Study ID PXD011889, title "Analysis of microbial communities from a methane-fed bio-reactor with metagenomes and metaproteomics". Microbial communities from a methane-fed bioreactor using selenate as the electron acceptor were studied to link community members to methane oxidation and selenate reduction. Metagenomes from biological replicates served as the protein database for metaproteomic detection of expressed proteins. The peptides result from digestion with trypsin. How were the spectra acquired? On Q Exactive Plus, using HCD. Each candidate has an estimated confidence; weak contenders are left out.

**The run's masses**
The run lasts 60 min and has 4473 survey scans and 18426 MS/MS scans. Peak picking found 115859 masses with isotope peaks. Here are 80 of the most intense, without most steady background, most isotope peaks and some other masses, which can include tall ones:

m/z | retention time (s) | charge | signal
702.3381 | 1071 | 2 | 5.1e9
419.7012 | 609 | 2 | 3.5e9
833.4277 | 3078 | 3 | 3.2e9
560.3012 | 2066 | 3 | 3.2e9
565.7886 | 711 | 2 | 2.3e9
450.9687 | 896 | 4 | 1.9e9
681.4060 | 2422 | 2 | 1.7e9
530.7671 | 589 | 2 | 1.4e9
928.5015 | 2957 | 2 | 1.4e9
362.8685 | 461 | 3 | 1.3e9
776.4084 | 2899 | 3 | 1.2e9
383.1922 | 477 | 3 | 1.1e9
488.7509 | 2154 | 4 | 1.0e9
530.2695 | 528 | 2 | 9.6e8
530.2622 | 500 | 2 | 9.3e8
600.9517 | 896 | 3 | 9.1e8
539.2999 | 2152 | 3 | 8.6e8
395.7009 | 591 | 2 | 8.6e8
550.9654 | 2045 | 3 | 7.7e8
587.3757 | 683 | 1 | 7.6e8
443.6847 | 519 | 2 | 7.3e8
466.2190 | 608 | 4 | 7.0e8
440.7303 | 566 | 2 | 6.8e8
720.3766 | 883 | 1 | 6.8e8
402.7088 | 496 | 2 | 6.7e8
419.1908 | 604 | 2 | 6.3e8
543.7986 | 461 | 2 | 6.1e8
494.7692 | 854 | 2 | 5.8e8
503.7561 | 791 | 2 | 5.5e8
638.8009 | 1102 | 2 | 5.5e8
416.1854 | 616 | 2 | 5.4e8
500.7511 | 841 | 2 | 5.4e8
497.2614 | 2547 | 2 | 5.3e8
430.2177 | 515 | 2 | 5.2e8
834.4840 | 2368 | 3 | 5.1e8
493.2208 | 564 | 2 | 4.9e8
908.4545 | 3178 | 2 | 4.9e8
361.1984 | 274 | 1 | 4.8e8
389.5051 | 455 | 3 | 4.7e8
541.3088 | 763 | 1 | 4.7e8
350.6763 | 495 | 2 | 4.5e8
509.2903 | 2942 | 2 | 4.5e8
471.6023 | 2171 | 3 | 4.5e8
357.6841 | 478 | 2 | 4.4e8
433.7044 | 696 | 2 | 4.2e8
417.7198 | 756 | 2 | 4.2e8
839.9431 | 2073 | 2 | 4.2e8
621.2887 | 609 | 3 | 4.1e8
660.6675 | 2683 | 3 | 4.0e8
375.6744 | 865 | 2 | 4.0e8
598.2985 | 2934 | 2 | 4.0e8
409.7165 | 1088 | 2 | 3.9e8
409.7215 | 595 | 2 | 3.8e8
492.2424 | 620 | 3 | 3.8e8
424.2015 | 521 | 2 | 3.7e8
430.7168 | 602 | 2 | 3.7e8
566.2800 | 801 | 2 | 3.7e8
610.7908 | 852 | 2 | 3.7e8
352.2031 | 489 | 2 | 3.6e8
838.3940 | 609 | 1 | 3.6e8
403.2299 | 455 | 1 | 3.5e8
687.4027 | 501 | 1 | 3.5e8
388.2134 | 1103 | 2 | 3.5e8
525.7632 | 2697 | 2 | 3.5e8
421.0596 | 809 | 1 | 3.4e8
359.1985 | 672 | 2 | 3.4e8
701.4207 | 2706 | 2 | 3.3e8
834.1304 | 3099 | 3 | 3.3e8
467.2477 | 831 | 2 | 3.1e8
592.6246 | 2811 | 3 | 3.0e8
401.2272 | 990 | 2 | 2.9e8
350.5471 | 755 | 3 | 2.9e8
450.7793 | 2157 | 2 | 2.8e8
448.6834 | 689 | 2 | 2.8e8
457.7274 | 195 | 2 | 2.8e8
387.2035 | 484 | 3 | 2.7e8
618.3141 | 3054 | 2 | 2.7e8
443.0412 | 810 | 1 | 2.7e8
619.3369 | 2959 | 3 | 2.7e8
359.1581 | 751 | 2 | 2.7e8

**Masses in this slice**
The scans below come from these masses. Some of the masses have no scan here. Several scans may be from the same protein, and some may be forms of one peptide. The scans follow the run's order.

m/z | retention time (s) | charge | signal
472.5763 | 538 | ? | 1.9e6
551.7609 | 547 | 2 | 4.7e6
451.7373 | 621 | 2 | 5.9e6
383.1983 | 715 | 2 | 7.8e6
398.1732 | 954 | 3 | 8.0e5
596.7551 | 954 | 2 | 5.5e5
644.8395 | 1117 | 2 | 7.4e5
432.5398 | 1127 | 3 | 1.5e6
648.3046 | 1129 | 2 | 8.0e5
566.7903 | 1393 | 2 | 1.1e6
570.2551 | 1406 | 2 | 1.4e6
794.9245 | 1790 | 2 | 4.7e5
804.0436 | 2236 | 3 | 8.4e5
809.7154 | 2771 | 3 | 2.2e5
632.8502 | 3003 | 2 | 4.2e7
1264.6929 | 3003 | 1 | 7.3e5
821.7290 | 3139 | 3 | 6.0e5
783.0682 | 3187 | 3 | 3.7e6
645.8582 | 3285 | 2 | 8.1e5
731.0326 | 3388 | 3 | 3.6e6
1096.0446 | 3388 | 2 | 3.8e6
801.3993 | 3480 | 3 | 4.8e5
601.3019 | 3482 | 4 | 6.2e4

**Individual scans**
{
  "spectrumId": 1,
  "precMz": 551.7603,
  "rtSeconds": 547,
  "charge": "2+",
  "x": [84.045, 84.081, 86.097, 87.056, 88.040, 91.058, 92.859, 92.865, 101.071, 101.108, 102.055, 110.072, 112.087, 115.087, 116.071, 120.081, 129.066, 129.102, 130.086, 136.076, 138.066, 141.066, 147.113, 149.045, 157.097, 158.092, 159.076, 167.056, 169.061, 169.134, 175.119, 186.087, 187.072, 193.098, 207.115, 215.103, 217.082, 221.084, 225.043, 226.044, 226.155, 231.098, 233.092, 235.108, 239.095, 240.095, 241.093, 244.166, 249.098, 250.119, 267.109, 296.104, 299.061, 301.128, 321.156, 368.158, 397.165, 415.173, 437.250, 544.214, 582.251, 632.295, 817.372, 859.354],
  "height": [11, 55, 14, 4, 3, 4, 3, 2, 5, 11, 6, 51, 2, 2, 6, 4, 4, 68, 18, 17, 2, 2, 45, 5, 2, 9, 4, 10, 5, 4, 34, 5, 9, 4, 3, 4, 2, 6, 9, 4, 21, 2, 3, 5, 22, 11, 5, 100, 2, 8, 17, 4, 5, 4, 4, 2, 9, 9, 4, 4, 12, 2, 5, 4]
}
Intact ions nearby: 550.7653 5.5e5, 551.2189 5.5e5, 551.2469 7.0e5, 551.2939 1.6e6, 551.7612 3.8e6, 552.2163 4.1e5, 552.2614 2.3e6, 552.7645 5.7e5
Ions assigned: y1 +R at 175.12; y5 at 632.30; y7 +GQ at 817.37; b2 +EG at 187.07; y1-17 at 158.09; b2-18 at 169.06; b6-18 at 582.25; a1 at 102.06; a2 at 159.08; imm E-18 at 84.05; imm Q at 101.07; imm R-17 at 112.09
Hits:
#1 EGVGQEEAQR (confidence 30%)

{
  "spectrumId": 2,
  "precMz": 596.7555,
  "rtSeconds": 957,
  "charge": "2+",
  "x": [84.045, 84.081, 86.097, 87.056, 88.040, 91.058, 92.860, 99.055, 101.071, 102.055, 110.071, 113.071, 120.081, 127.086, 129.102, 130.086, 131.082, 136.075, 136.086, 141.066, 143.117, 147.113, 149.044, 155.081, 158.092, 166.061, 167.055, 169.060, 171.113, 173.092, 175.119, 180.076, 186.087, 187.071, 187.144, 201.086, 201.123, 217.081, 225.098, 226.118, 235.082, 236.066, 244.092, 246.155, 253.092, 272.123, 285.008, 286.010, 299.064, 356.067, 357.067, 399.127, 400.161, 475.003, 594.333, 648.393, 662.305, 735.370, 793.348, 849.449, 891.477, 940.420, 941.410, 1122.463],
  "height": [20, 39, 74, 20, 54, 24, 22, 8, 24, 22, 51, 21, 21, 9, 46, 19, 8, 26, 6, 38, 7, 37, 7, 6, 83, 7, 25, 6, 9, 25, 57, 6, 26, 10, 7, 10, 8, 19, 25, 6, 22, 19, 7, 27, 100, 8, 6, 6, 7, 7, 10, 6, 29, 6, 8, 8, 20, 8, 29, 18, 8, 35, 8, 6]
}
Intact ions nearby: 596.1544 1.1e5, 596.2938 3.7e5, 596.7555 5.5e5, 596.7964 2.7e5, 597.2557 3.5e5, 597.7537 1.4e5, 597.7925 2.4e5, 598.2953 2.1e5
Ions assigned: y1 +R at 175.12; y2 +A at 246.16; y6 at 662.31; y7 +M at 793.35; y8 +F at 940.42; b2 +DH at 253.09; b3 +F at 400.16; y1-17 at 158.09; b2-18 at 235.08; a1 at 88.04; a2 at 225.10; internal AE-28 at 173.09; internal AE at 201.09; imm E-18 at 84.05; imm E at 102.06; imm H at 110.07; imm F at 120.08
Hits:
#1 DHFMSAEEAR (confidence 99%)

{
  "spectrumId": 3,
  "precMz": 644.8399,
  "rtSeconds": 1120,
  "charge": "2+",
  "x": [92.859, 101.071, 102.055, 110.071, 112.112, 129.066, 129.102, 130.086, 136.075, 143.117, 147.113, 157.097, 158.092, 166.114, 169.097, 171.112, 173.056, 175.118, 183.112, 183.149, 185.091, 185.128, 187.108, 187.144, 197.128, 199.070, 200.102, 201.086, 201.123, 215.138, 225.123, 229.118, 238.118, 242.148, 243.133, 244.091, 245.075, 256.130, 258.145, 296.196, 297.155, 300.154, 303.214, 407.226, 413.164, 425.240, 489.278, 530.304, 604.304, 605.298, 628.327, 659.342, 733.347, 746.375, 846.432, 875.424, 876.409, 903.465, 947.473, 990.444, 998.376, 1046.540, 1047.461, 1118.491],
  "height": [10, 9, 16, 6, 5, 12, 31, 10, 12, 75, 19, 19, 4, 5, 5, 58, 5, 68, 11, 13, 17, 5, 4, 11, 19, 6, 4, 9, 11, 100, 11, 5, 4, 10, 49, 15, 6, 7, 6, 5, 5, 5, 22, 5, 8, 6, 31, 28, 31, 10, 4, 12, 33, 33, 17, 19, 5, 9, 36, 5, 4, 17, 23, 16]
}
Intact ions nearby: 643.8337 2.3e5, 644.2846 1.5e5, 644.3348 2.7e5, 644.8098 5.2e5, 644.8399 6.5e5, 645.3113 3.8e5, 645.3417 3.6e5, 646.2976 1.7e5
Ions assigned: y1 +R at 175.12; y2 +K at 303.21; y4 +GE at 489.28; y5 +N(deam) at 604.30; y6 +E at 733.35; y7 +L at 846.43; y8 +T at 947.47; y9 +V at 1046.54; b2 +EI at 243.13; y1-17 at 158.09; b2-18 at 225.12; b4-18 at 425.24; a1 at 102.06; a2 at 215.14; internal N(deam)G at 173.06; internal VT-18 at 183.11; internal VT at 201.12; internal EN(deam) at 245.08; internal EK at 258.15
Hits:
#1 EIVTLEN(deam)GEKR (confidence 99%)

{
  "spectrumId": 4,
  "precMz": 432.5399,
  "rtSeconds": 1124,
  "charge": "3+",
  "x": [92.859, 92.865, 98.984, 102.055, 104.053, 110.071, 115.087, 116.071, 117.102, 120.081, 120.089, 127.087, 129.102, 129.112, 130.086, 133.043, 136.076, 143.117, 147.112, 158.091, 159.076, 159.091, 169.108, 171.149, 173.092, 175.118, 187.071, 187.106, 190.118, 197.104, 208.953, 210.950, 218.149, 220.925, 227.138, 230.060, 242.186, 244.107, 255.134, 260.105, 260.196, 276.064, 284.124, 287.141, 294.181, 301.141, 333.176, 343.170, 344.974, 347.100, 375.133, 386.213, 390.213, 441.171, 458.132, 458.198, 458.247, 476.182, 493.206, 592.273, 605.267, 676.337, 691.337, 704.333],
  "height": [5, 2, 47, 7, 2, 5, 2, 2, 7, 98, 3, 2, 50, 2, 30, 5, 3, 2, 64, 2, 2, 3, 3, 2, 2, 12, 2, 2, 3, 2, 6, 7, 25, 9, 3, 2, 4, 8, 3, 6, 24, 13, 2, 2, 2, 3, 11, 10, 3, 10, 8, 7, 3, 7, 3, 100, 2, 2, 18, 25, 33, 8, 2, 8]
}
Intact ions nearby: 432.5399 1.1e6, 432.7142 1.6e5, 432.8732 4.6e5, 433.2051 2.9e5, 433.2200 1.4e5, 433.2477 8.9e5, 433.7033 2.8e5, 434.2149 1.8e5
Ions assigned: y1 +K at 147.11; y2 +A at 218.15; y3 +D at 333.18; y4 +C(cam) at 493.21; y5 +V at 592.27; y6 +V at 691.34; b3 +RGE at 343.17; b4 +D at 458.20; b5 +F at 605.27; b6 +V at 704.33; y1-18 at 129.10; y1-17 at 130.09; y4-17 at 476.18; b2-17 at 197.10; b4-17 at 441.17; a1 at 129.11; a6 at 676.34; internal GE-28 at 159.08; internal GE at 187.07; internal VC(cam) at 260.11; internal C(cam)D at 276.06; internal C(cam)DA at 347.10; internal VC(cam)D at 375.13; imm E at 102.06; imm F at 120.08; imm C(cam) at 133.04
Hits:
#1 RGEDFVVC(cam)DAK (confidence 99%)

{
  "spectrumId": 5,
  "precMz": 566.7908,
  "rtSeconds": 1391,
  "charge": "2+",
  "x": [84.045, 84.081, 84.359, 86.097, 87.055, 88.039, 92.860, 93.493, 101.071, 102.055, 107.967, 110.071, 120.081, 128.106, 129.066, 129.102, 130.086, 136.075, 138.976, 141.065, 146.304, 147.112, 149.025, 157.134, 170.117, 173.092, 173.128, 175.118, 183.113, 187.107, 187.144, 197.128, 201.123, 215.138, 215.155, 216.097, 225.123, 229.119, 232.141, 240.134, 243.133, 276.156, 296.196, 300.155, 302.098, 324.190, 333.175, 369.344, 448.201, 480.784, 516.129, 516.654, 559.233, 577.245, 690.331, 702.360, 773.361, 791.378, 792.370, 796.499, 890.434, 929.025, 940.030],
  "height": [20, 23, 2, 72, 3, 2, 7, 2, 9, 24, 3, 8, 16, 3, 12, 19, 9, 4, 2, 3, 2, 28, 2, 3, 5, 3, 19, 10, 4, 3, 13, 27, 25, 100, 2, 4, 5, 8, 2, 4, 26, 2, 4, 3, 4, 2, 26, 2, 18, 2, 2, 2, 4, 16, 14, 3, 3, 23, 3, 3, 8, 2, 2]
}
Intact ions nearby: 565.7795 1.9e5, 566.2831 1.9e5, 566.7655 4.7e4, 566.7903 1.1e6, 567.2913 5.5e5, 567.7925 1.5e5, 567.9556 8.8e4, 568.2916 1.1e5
Compared with scan 3, this peptide measures about 156.10 Da lighter. The peaks in common include that scan's b2. Moved by the same mass: that scan's y2 to 147.11 (y1 here), y4 to 333.18 (y3 here), y5 to 448.20 (y4 here), y6 to 577.25 (y5 here), y7 to 690.33 (y6 here).
Ions assigned: y1 +K at 147.11; y2 +E at 276.16; y3 +G at 333.18; y4 +N(deam) at 448.20; y5 +E at 577.25; y6 +L at 690.33; y7 +T at 791.38; y8 +V at 890.43; b2 +EI at 243.13; y1-18 at 129.10; y1-17 at 130.09; y5-18 at 559.23; y7-18 at 773.36; b2-18 at 225.12; b3-18 at 324.19; a1 at 102.06; a2 at 215.14; internal VT-28 at 173.13; internal VT-18 at 183.11; internal VT at 201.12; internal EN(deam)G at 302.10; imm E-18 at 84.05; imm K-17 at 84.08; imm L/I at 86.10
Hits:
#1 EIVTLEN(deam)GEK (confidence 99%)

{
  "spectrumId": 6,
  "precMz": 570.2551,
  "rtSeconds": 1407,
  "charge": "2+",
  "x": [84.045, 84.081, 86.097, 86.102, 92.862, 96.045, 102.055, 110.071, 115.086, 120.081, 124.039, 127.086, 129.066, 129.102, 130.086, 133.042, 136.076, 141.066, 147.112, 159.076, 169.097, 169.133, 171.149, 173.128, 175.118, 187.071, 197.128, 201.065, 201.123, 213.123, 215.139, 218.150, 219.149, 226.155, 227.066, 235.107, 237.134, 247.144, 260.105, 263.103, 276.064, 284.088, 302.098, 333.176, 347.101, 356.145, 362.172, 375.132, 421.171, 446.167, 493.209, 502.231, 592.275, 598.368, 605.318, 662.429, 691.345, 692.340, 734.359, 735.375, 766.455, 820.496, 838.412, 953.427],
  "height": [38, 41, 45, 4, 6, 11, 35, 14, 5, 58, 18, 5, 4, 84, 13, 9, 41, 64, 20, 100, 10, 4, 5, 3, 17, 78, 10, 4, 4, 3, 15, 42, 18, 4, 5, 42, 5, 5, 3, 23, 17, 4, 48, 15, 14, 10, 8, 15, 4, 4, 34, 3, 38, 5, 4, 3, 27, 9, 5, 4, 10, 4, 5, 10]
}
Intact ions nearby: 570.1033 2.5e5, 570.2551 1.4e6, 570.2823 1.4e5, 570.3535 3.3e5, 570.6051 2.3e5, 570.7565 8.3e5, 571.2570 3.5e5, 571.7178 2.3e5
Against scan 4, this peptide measures about 156.10 Da lighter. The peaks in common include that scan's y1, y2, y3, y4, y5 and y6. Moved by the same mass: scan 4's b3 to 187.07 (b2 here), b4 to 302.10 (b3 here).
Ions assigned: y1 +K at 147.11; y2 +A at 218.15; y3 +D at 333.18; y4 +C(cam) at 493.21; y5 +V at 592.28; y6 +V at 691.35; y7 +F at 838.41; b2 +GE at 187.07; b3 +D at 302.10; y1-18 at 129.10; y1-17 at 130.09; y2-17 at 201.12; b3-18 at 284.09; a2 at 159.08; internal FV-28 at 219.15; internal DF-28 at 235.11; internal FV at 247.14; internal VC(cam) at 260.11; internal DF at 263.10; internal C(cam)D at 276.06; internal C(cam)DA at 347.10; internal DFV at 362.17; internal VC(cam)D at 375.13; internal VC(cam)DA at 446.17; imm E-18 at 84.05; imm K-17 at 84.08; imm E at 102.06; imm F at 120.08; imm C(cam) at 133.04
Hits:
#1 GEDFVVC(cam)DAK (confidence 99%)

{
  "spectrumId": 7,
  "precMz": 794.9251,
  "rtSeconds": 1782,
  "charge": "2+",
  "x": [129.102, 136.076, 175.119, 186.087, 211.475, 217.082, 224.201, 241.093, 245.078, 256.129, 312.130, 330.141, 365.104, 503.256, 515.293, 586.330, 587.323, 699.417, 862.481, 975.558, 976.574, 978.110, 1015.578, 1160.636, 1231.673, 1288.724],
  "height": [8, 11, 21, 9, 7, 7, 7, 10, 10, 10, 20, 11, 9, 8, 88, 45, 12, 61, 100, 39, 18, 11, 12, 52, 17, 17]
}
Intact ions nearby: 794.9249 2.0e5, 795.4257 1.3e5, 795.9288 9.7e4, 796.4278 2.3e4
Ions assigned: y1 +R at 175.12; y5 at 515.29; y6 +A at 586.33; y7 +L at 699.42; y8 +Y at 862.48; y9 +L at 975.56; y11 +GQ at 1160.64; y12 +A at 1231.67; y13 +G at 1288.72; a2 at 129.10; internal GQ at 186.09; imm Y at 136.08
Hits:
#1 VGGSGAGQLYLAPATAR (confidence 99%)

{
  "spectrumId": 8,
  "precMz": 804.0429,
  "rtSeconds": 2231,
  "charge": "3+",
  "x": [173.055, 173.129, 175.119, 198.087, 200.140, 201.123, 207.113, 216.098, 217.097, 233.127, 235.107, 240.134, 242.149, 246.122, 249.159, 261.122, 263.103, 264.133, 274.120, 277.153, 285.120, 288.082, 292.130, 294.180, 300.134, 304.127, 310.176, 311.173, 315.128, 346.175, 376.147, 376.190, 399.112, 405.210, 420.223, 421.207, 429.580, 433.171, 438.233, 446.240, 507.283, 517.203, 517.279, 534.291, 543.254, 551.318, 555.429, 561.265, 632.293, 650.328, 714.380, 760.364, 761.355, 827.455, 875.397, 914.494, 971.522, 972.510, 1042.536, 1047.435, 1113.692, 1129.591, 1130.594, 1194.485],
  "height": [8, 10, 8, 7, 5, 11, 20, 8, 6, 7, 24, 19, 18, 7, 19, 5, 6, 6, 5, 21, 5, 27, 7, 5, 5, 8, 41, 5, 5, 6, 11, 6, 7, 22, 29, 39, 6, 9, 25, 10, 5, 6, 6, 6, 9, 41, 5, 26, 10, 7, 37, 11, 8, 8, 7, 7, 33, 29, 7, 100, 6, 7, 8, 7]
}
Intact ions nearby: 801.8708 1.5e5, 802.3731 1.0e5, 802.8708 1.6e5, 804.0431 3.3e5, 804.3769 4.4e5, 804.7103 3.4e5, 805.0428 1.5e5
Ions assigned: y2 +YK at 310.18; y3 +Q at 438.23; y4 +L at 551.32; y5 +Y at 714.38; y6 +I at 827.46; y7 +S at 914.49; y8 +G at 971.52; y10 +SA at 1129.59; b4 at 446.24; b5 +D at 561.27; b6 +A at 632.29; b7 +Q at 760.36; b8 +D at 875.40; b10 +GD at 1047.44; b11 +F at 1194.49; y3-18 at 420.22; y3-17 at 421.21; y4-17 at 534.29; b5-18 at 543.25; internal DG at 173.06; internal SI-28 at 173.13; internal SAG-18 at 198.09; internal SI at 201.12; internal FS-28 at 207.11; internal SAG at 216.10; internal FS-18 at 217.10; internal PY-28 at 233.13; internal FS at 235.11; internal LQ at 242.15; internal IY-28 at 249.16; internal PY at 261.12; internal DF at 263.10; internal QY-28 at 264.13; internal IY at 277.15; internal DGD at 288.08; internal QY at 292.13; internal DAQ at 315.13; internal PYD at 376.15; internal YLQ at 405.21; internal GPYD at 433.17; y10+i at 1130.59
Hits:
#1 KGPYDAQDGDFSSAGSIYLQYK (confidence 99%)

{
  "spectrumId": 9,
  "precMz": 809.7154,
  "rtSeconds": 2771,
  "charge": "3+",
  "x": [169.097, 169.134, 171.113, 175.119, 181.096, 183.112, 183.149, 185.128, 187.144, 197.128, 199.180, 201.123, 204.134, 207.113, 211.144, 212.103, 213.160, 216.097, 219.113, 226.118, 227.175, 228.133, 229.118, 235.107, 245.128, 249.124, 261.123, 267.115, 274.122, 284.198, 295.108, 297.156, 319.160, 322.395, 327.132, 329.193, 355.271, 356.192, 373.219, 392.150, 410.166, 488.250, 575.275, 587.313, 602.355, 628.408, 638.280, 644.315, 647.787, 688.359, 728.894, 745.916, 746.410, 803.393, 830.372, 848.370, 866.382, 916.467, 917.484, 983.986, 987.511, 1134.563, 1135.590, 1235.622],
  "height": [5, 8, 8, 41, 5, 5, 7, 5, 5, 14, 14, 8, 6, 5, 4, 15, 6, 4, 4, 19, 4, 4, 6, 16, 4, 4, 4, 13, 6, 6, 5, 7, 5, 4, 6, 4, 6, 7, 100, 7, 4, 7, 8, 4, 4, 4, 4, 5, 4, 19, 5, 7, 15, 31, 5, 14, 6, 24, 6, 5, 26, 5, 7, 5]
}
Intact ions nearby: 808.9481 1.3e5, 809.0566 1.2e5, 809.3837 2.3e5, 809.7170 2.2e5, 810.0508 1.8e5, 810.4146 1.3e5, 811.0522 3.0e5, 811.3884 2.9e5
Ions assigned: none
Hits: unidentified

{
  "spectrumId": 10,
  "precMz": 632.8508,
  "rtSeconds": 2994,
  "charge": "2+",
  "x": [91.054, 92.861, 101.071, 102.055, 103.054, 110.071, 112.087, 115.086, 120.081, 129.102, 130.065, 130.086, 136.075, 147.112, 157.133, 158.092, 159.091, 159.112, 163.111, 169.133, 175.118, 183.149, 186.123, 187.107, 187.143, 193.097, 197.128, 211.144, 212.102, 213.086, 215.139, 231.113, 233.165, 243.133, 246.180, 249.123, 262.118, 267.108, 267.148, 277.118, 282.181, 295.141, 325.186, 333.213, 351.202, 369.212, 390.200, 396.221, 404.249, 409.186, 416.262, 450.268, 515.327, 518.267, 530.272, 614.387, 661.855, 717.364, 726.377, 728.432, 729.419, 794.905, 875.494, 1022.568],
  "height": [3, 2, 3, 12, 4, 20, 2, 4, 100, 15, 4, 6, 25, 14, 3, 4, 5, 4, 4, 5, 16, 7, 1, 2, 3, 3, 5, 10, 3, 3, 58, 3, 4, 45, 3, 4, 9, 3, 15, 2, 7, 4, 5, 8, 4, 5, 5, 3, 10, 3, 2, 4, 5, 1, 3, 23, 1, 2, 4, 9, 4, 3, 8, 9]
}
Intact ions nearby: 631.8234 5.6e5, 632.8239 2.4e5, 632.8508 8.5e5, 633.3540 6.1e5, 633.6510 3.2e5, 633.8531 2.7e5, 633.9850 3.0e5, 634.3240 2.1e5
Ions assigned: y1 +K at 147.11; y2 +V at 246.18; y3 +S at 333.21; y4 +A at 404.25; y6 +PI at 614.39; y7 +N at 728.43; y8 +F at 875.49; y9 +F at 1022.57; b2 +LE at 243.13; b3 +F at 390.20; y1-18 at 129.10; y1-17 at 130.09; a2 at 215.14; internal SV-28 at 159.11; internal PI-28 at 183.15; internal SV at 187.11; internal PI at 211.14; internal NP at 212.10; internal EF-28 at 249.12; internal FN at 262.12; internal FF-28 at 267.15; internal EF at 277.12; internal PIA at 282.18; internal FF at 295.14; internal NPI at 325.19; internal PIAS at 369.21; internal NPIA at 396.22; internal FFN at 409.19; imm E at 102.06; imm F at 120.08
Hits:
#1 LEFFNPIASVK (confidence 99%)

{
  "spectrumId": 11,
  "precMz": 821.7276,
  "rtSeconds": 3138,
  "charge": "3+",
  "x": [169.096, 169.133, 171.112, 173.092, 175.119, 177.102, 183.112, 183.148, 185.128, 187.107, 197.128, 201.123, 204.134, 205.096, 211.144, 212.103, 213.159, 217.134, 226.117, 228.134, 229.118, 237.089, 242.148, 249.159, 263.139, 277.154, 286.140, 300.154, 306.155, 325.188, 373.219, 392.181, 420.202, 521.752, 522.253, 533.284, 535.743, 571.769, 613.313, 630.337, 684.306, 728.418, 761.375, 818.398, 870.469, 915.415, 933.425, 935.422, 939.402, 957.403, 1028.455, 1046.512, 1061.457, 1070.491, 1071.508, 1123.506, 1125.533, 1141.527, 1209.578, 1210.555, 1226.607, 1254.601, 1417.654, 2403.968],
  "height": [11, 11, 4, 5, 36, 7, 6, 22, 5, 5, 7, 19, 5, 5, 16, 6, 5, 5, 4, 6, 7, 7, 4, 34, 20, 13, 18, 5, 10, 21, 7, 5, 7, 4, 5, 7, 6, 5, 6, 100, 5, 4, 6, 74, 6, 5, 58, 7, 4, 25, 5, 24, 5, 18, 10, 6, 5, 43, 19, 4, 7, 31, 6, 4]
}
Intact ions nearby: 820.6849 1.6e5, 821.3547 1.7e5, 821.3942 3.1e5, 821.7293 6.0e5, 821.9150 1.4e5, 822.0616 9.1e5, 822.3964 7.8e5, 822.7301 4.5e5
Ions assigned: y1 +R at 175.12; y2 +M at 306.16; y3 +N at 420.20; y4 +L at 533.28; y5 +P at 630.34; y6 +M at 761.38; y7 +G at 818.40; y8 +D at 933.43; y9 +L at 1046.51; y10 +Y at 1209.58; b2 +GF at 205.10; b6 at 684.31; b9 +GTD at 957.40; b10 +L at 1070.49; b10(2+) at 535.74; b11 +A at 1141.53; b12 +L at 1254.60; b13 +Y at 1417.65; y5-17 at 613.31; y8-18 at 915.42; b9-18 at 939.40; b11-18 at 1123.51; a2 at 177.10; a12 at 1226.61; internal PL-28 at 183.15; internal LA at 185.13; internal LD-28 at 201.12; internal PL at 211.14; internal NL at 228.13; internal LD at 229.12; internal LY-28 at 249.16; internal LY at 277.15; internal LDG at 286.14; internal DLA at 300.15; internal PLN at 325.19; internal YLD at 392.18
Hits:
#1 GFNLDHGTDLALYLDGMPLNMR (confidence 99%)

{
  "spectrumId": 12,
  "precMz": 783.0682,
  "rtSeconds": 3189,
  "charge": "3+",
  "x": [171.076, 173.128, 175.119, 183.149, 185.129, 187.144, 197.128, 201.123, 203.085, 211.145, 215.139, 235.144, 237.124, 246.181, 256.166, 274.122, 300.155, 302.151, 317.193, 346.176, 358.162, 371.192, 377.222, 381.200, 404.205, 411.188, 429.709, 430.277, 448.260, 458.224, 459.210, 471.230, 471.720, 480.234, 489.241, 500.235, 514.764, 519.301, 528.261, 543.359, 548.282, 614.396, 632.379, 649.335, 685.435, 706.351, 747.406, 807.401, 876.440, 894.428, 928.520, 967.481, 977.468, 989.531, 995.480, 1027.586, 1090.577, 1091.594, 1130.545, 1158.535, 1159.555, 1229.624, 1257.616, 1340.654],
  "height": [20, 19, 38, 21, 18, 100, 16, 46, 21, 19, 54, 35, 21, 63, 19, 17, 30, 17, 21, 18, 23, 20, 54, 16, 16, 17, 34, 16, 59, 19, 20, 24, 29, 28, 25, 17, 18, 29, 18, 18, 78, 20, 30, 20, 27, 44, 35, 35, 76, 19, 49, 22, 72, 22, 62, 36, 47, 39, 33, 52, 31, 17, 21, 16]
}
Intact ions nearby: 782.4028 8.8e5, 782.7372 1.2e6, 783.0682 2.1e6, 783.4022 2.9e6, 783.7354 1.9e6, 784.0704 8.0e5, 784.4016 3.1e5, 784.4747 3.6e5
Ions assigned: y2 +VK at 246.18; y3 +M at 377.22; y4 +A at 448.26; y5 +A at 519.30; y6 +L at 632.38; y7 +D at 747.41; y8 +E at 876.44; y9 +L at 989.53; y10 +T at 1090.58; b4 at 548.28; b5 +T at 649.34; b6 +G at 706.35; b7 +T at 807.40; b7(2+) at 404.21; b8 +S at 894.43; b9 +T at 995.48; b10 +Y at 1158.54; b11 +V at 1257.62; b9-18 at 977.47; b9-18(2+) at 489.24; b12-18 at 1340.65; a9 at 967.48; a10 at 1130.55; internal VT-28 at 173.13; internal LA at 185.13; internal TL-28 at 187.14; internal TL-18 at 197.13; internal VT at 201.12; internal AM at 203.09; internal TL at 215.14; internal LAA at 256.17; internal AAM at 274.12; internal DLA at 300.16; internal AMV at 302.15; internal LED at 358.16; internal DLAA at 371.19; internal TLED at 459.21
Hits:
#1 RLYDTGTSTYVTLEDLAAMVK (confidence 99%)

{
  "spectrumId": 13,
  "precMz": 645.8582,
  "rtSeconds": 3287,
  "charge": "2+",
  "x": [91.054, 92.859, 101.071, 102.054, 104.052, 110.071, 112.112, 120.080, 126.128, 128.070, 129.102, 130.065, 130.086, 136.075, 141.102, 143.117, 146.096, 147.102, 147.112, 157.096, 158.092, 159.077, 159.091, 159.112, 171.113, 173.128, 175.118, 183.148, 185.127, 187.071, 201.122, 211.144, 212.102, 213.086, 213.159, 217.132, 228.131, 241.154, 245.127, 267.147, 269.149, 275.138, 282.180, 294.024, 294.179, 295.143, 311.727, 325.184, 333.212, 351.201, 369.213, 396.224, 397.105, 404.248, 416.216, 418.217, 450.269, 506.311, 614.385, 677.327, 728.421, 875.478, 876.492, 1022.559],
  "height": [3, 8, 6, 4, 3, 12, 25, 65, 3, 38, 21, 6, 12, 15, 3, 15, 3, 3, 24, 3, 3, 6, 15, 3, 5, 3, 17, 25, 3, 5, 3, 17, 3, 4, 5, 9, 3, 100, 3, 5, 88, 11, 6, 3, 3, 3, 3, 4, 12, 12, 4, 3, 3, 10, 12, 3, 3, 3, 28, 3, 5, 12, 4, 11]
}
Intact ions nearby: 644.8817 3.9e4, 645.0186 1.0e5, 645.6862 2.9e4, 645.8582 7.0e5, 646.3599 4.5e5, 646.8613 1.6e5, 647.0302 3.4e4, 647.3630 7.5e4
Against scan 10, this peptide measures about 26.01 Da heavier. The peaks in common include that scan's y1, y3, y4, y6, y7 and y9. Moved by the same mass: scan 10's b2 to 269.15, b3 to 416.22.
Ions assigned: y1 +K at 147.11; y3 +SV at 333.21; y4 +A at 404.25; y6 +PI at 614.39; y7 +N at 728.42; y9 +FF at 1022.56; b2 +(+26)-LE at 269.15; b3 +F at 416.22; b5 +FN at 677.33; y1-18 at 129.10; y1-17 at 130.09; a1 at 112.11; a2 at 241.15; internal AS at 159.08; internal PI-28 at 183.15; internal IA at 185.13; internal PI at 211.14; internal NP at 212.10; internal FF-28 at 267.15; internal PIA at 282.18; internal FF at 295.14; internal NPI at 325.18; internal PIAS at 369.21; internal NPIA at 396.22; imm E at 102.05; imm F at 120.08
Hits:
#1 (+26)-LEFFNPIASVK (confidence 85%)

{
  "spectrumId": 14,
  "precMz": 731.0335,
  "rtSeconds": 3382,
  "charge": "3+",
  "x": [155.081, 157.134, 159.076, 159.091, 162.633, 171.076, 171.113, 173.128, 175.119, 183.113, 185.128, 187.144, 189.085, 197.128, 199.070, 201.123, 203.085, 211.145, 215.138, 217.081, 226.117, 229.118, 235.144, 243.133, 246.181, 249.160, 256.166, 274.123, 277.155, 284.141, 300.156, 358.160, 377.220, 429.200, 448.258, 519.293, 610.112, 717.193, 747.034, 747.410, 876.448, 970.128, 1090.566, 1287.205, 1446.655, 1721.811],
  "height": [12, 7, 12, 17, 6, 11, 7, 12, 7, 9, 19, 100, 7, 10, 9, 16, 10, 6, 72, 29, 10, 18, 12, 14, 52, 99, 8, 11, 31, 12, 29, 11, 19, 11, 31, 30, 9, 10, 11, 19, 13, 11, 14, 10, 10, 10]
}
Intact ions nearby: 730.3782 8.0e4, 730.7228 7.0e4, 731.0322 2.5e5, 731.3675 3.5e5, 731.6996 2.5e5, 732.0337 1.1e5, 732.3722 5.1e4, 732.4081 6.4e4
Against scan 12, this peptide measures about 156.10 Da lighter. Shared peaks include scan 12's y2, y3, y4, y5, y7, y8 and y10.
Ions assigned: y2 +VK at 246.18; y3 +M at 377.22; y4 +A at 448.26; y5 +A at 519.29; y7 +DL at 747.41; y8 +E at 876.45; y10 +TL at 1090.57; b2 +LY at 277.16; a2 at 249.16; internal LAA at 256.17; internal AAM at 274.12; internal DLA at 300.16; internal LED at 358.16; internal EDLA at 429.20
Hits:
#1 LYDTGTSTYVTLEDLAAMVK (confidence 90%)

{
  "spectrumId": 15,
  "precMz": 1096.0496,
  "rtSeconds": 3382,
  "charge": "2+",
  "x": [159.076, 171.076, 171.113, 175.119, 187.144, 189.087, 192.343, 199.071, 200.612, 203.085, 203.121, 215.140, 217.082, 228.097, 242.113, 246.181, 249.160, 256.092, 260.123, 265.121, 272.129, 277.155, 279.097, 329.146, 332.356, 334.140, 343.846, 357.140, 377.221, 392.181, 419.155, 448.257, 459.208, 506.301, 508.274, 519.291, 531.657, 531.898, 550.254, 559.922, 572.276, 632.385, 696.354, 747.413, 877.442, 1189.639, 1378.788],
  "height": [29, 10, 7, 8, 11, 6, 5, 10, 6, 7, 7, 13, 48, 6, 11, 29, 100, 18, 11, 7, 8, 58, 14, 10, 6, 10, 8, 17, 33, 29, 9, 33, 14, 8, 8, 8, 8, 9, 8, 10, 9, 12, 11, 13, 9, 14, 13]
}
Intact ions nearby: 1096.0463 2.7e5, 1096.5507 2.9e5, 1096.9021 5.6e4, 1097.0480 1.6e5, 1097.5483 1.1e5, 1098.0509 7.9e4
Same neutral mass as scan 14, in a different charge state and at about the same time. Shared peaks include that scan's b2, y2, y3, y4, y5 and y7.
Ions assigned: y2 +VK at 246.18; y3 +M at 377.22; y4 +A at 448.26; y5 +A at 519.29; y6 +L at 632.39; y7 +D at 747.41; y11 at 1189.64; b2 +LY at 277.16; b3 +D at 392.18; b5 +TG at 550.25; a2 at 249.16; internal TG at 159.08; internal TS-18 at 171.08; internal TL-28 at 187.14; internal TS at 189.09; internal DT-18 at 199.07; internal AM at 203.09; internal TL at 215.14; internal DT at 217.08; internal TGT-18 at 242.11; internal TGT at 260.12; internal YD at 279.10; internal TLED at 459.21
Hits:
#1 LYDTGTSTYVTLEDLAAMVK (confidence 99%)

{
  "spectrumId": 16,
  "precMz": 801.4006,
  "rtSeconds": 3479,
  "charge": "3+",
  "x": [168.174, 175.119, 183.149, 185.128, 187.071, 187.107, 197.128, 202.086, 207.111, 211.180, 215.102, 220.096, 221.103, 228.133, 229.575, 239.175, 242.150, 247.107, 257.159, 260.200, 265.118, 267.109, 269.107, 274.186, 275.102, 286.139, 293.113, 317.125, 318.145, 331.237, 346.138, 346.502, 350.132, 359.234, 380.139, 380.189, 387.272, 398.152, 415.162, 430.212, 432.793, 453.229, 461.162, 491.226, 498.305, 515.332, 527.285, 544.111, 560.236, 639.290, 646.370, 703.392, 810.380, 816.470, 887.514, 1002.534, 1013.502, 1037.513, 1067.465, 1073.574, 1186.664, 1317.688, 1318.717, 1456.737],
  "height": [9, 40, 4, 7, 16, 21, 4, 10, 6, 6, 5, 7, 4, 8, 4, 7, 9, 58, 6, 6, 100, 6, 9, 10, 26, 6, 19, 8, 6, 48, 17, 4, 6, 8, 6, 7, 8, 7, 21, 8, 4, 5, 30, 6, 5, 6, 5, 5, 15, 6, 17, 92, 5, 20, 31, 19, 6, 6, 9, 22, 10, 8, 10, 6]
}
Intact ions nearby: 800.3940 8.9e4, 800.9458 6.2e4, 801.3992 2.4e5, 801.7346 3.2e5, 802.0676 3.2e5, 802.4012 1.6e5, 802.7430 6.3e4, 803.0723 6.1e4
Ions assigned: y1 +R at 175.12; y2 +V at 274.19; y3 +L at 387.27; y4 +Q at 515.33; y5 +M at 646.37; y6 +G at 703.39; y7 +L at 816.47; y8 +A at 887.51; y9 +D at 1002.53; y10 +A at 1073.57; y11 +L at 1186.66; y12 +M at 1317.69; b2 +EY at 293.11; y2-17 at 257.16; y4-17 at 498.31; b2-18 at 275.10; b3-18 at 346.14; b4-18 at 461.16; b5-18 at 560.24; b9-18 at 1067.47; a2 at 265.12; internal LA at 185.13; internal AD at 187.07; internal DV-28 at 187.11; internal DV at 215.10; internal VQ at 228.13; internal QL at 242.15; internal EH at 267.11; internal HM at 269.11; internal ADV at 286.14; internal GMQ at 317.13; internal YAD at 350.13; internal EHM-18 at 380.14; internal EHM at 398.15; internal LGMQ at 430.21; internal HMLA at 453.23
Hits:
#1 EYADVQLEHMLADALGMQLVR (confidence 99%)

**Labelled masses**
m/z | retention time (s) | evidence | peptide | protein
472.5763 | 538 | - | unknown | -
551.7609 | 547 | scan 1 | EGVGQEEAQR (only a guess) | guaB, if the peptide is right
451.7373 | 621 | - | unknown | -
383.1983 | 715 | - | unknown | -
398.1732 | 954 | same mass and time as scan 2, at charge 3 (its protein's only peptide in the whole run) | DHFMSAEEAR | clpP (rests on one peptide)
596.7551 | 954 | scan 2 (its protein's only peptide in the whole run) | DHFMSAEEAR | clpP (rests on one peptide)
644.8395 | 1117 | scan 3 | EIVTLEN(deam)GEKR | leuB2
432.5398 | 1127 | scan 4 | RGEDFVVC(cam)DAK | Polyhydroxyalkanoate synthesis repressor PhaR (A0A9W6GSC4)
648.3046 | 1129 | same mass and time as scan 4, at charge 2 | RGEDFVVC(cam)DAK | Polyhydroxyalkanoate synthesis repressor PhaR (A0A9W6GSC4)
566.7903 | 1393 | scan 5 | EIVTLEN(deam)GEK | leuB2
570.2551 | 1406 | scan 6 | GEDFVVC(cam)DAK | Polyhydroxyalkanoate synthesis repressor PhaR (A0A9W6GSC4)
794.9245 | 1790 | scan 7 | VGGSGAGQLYLAPATAR | a variant or close relative of clpB
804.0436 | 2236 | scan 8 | KGPYDAQDGDFSSAGSIYLQYK | a variant or close relative of TonB-dependent receptor (A0A3G8M1A0)
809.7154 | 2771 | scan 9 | unknown | -
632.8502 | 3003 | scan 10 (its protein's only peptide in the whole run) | LEFFNPIASVK | cysK (rests on one peptide)
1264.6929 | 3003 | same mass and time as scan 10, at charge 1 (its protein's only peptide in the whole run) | LEFFNPIASVK | cysK (rests on one peptide)
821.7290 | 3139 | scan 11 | GFNLDHGTDLALYLDGMPLNMR | TonB-dependent receptor (A0A3G8M1A0)
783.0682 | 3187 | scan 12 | RLYDTGTSTYVTLEDLAAMVK | Polyhydroxyalkanoate synthesis repressor PhaR (A0A9W6GSC4)
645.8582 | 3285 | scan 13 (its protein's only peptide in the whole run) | (+26)-LEFFNPIASVK | cysK (rests on one peptide)
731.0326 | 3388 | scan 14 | LYDTGTSTYVTLEDLAAMVK | Polyhydroxyalkanoate synthesis repressor PhaR (A0A9W6GSC4)
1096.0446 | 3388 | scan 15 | LYDTGTSTYVTLEDLAAMVK | Polyhydroxyalkanoate synthesis repressor PhaR (A0A9W6GSC4)
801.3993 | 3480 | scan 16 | EYADVQLEHMLADALGMQLVR | leuB2
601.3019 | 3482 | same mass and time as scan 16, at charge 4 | EYADVQLEHMLADALGMQLVR | leuB2

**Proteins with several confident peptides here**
- Scans 3, 5 and 16: 3 peptides of 3-isopropylmalate dehydrogenase (leuB2, A0A9W6LQL4, Methylocystis echinoides). These scans cover residues 148-158 and 214-234 of its 369 residues.
- Scans 4, 6, 12, 14 and 15: 4 peptides of Polyhydroxyalkanoate synthesis repressor PhaR (LMG27198_11210, A0A9W6GSC4, Methylocystis echinoides). These scans cover residues 17-48 of its 207 residues.
- Scans 8 and 11: 2 peptides of TonB-dependent receptor (EHO51_01055, A0A3G8M1A0, Methylocystis rosea) or of its close relatives.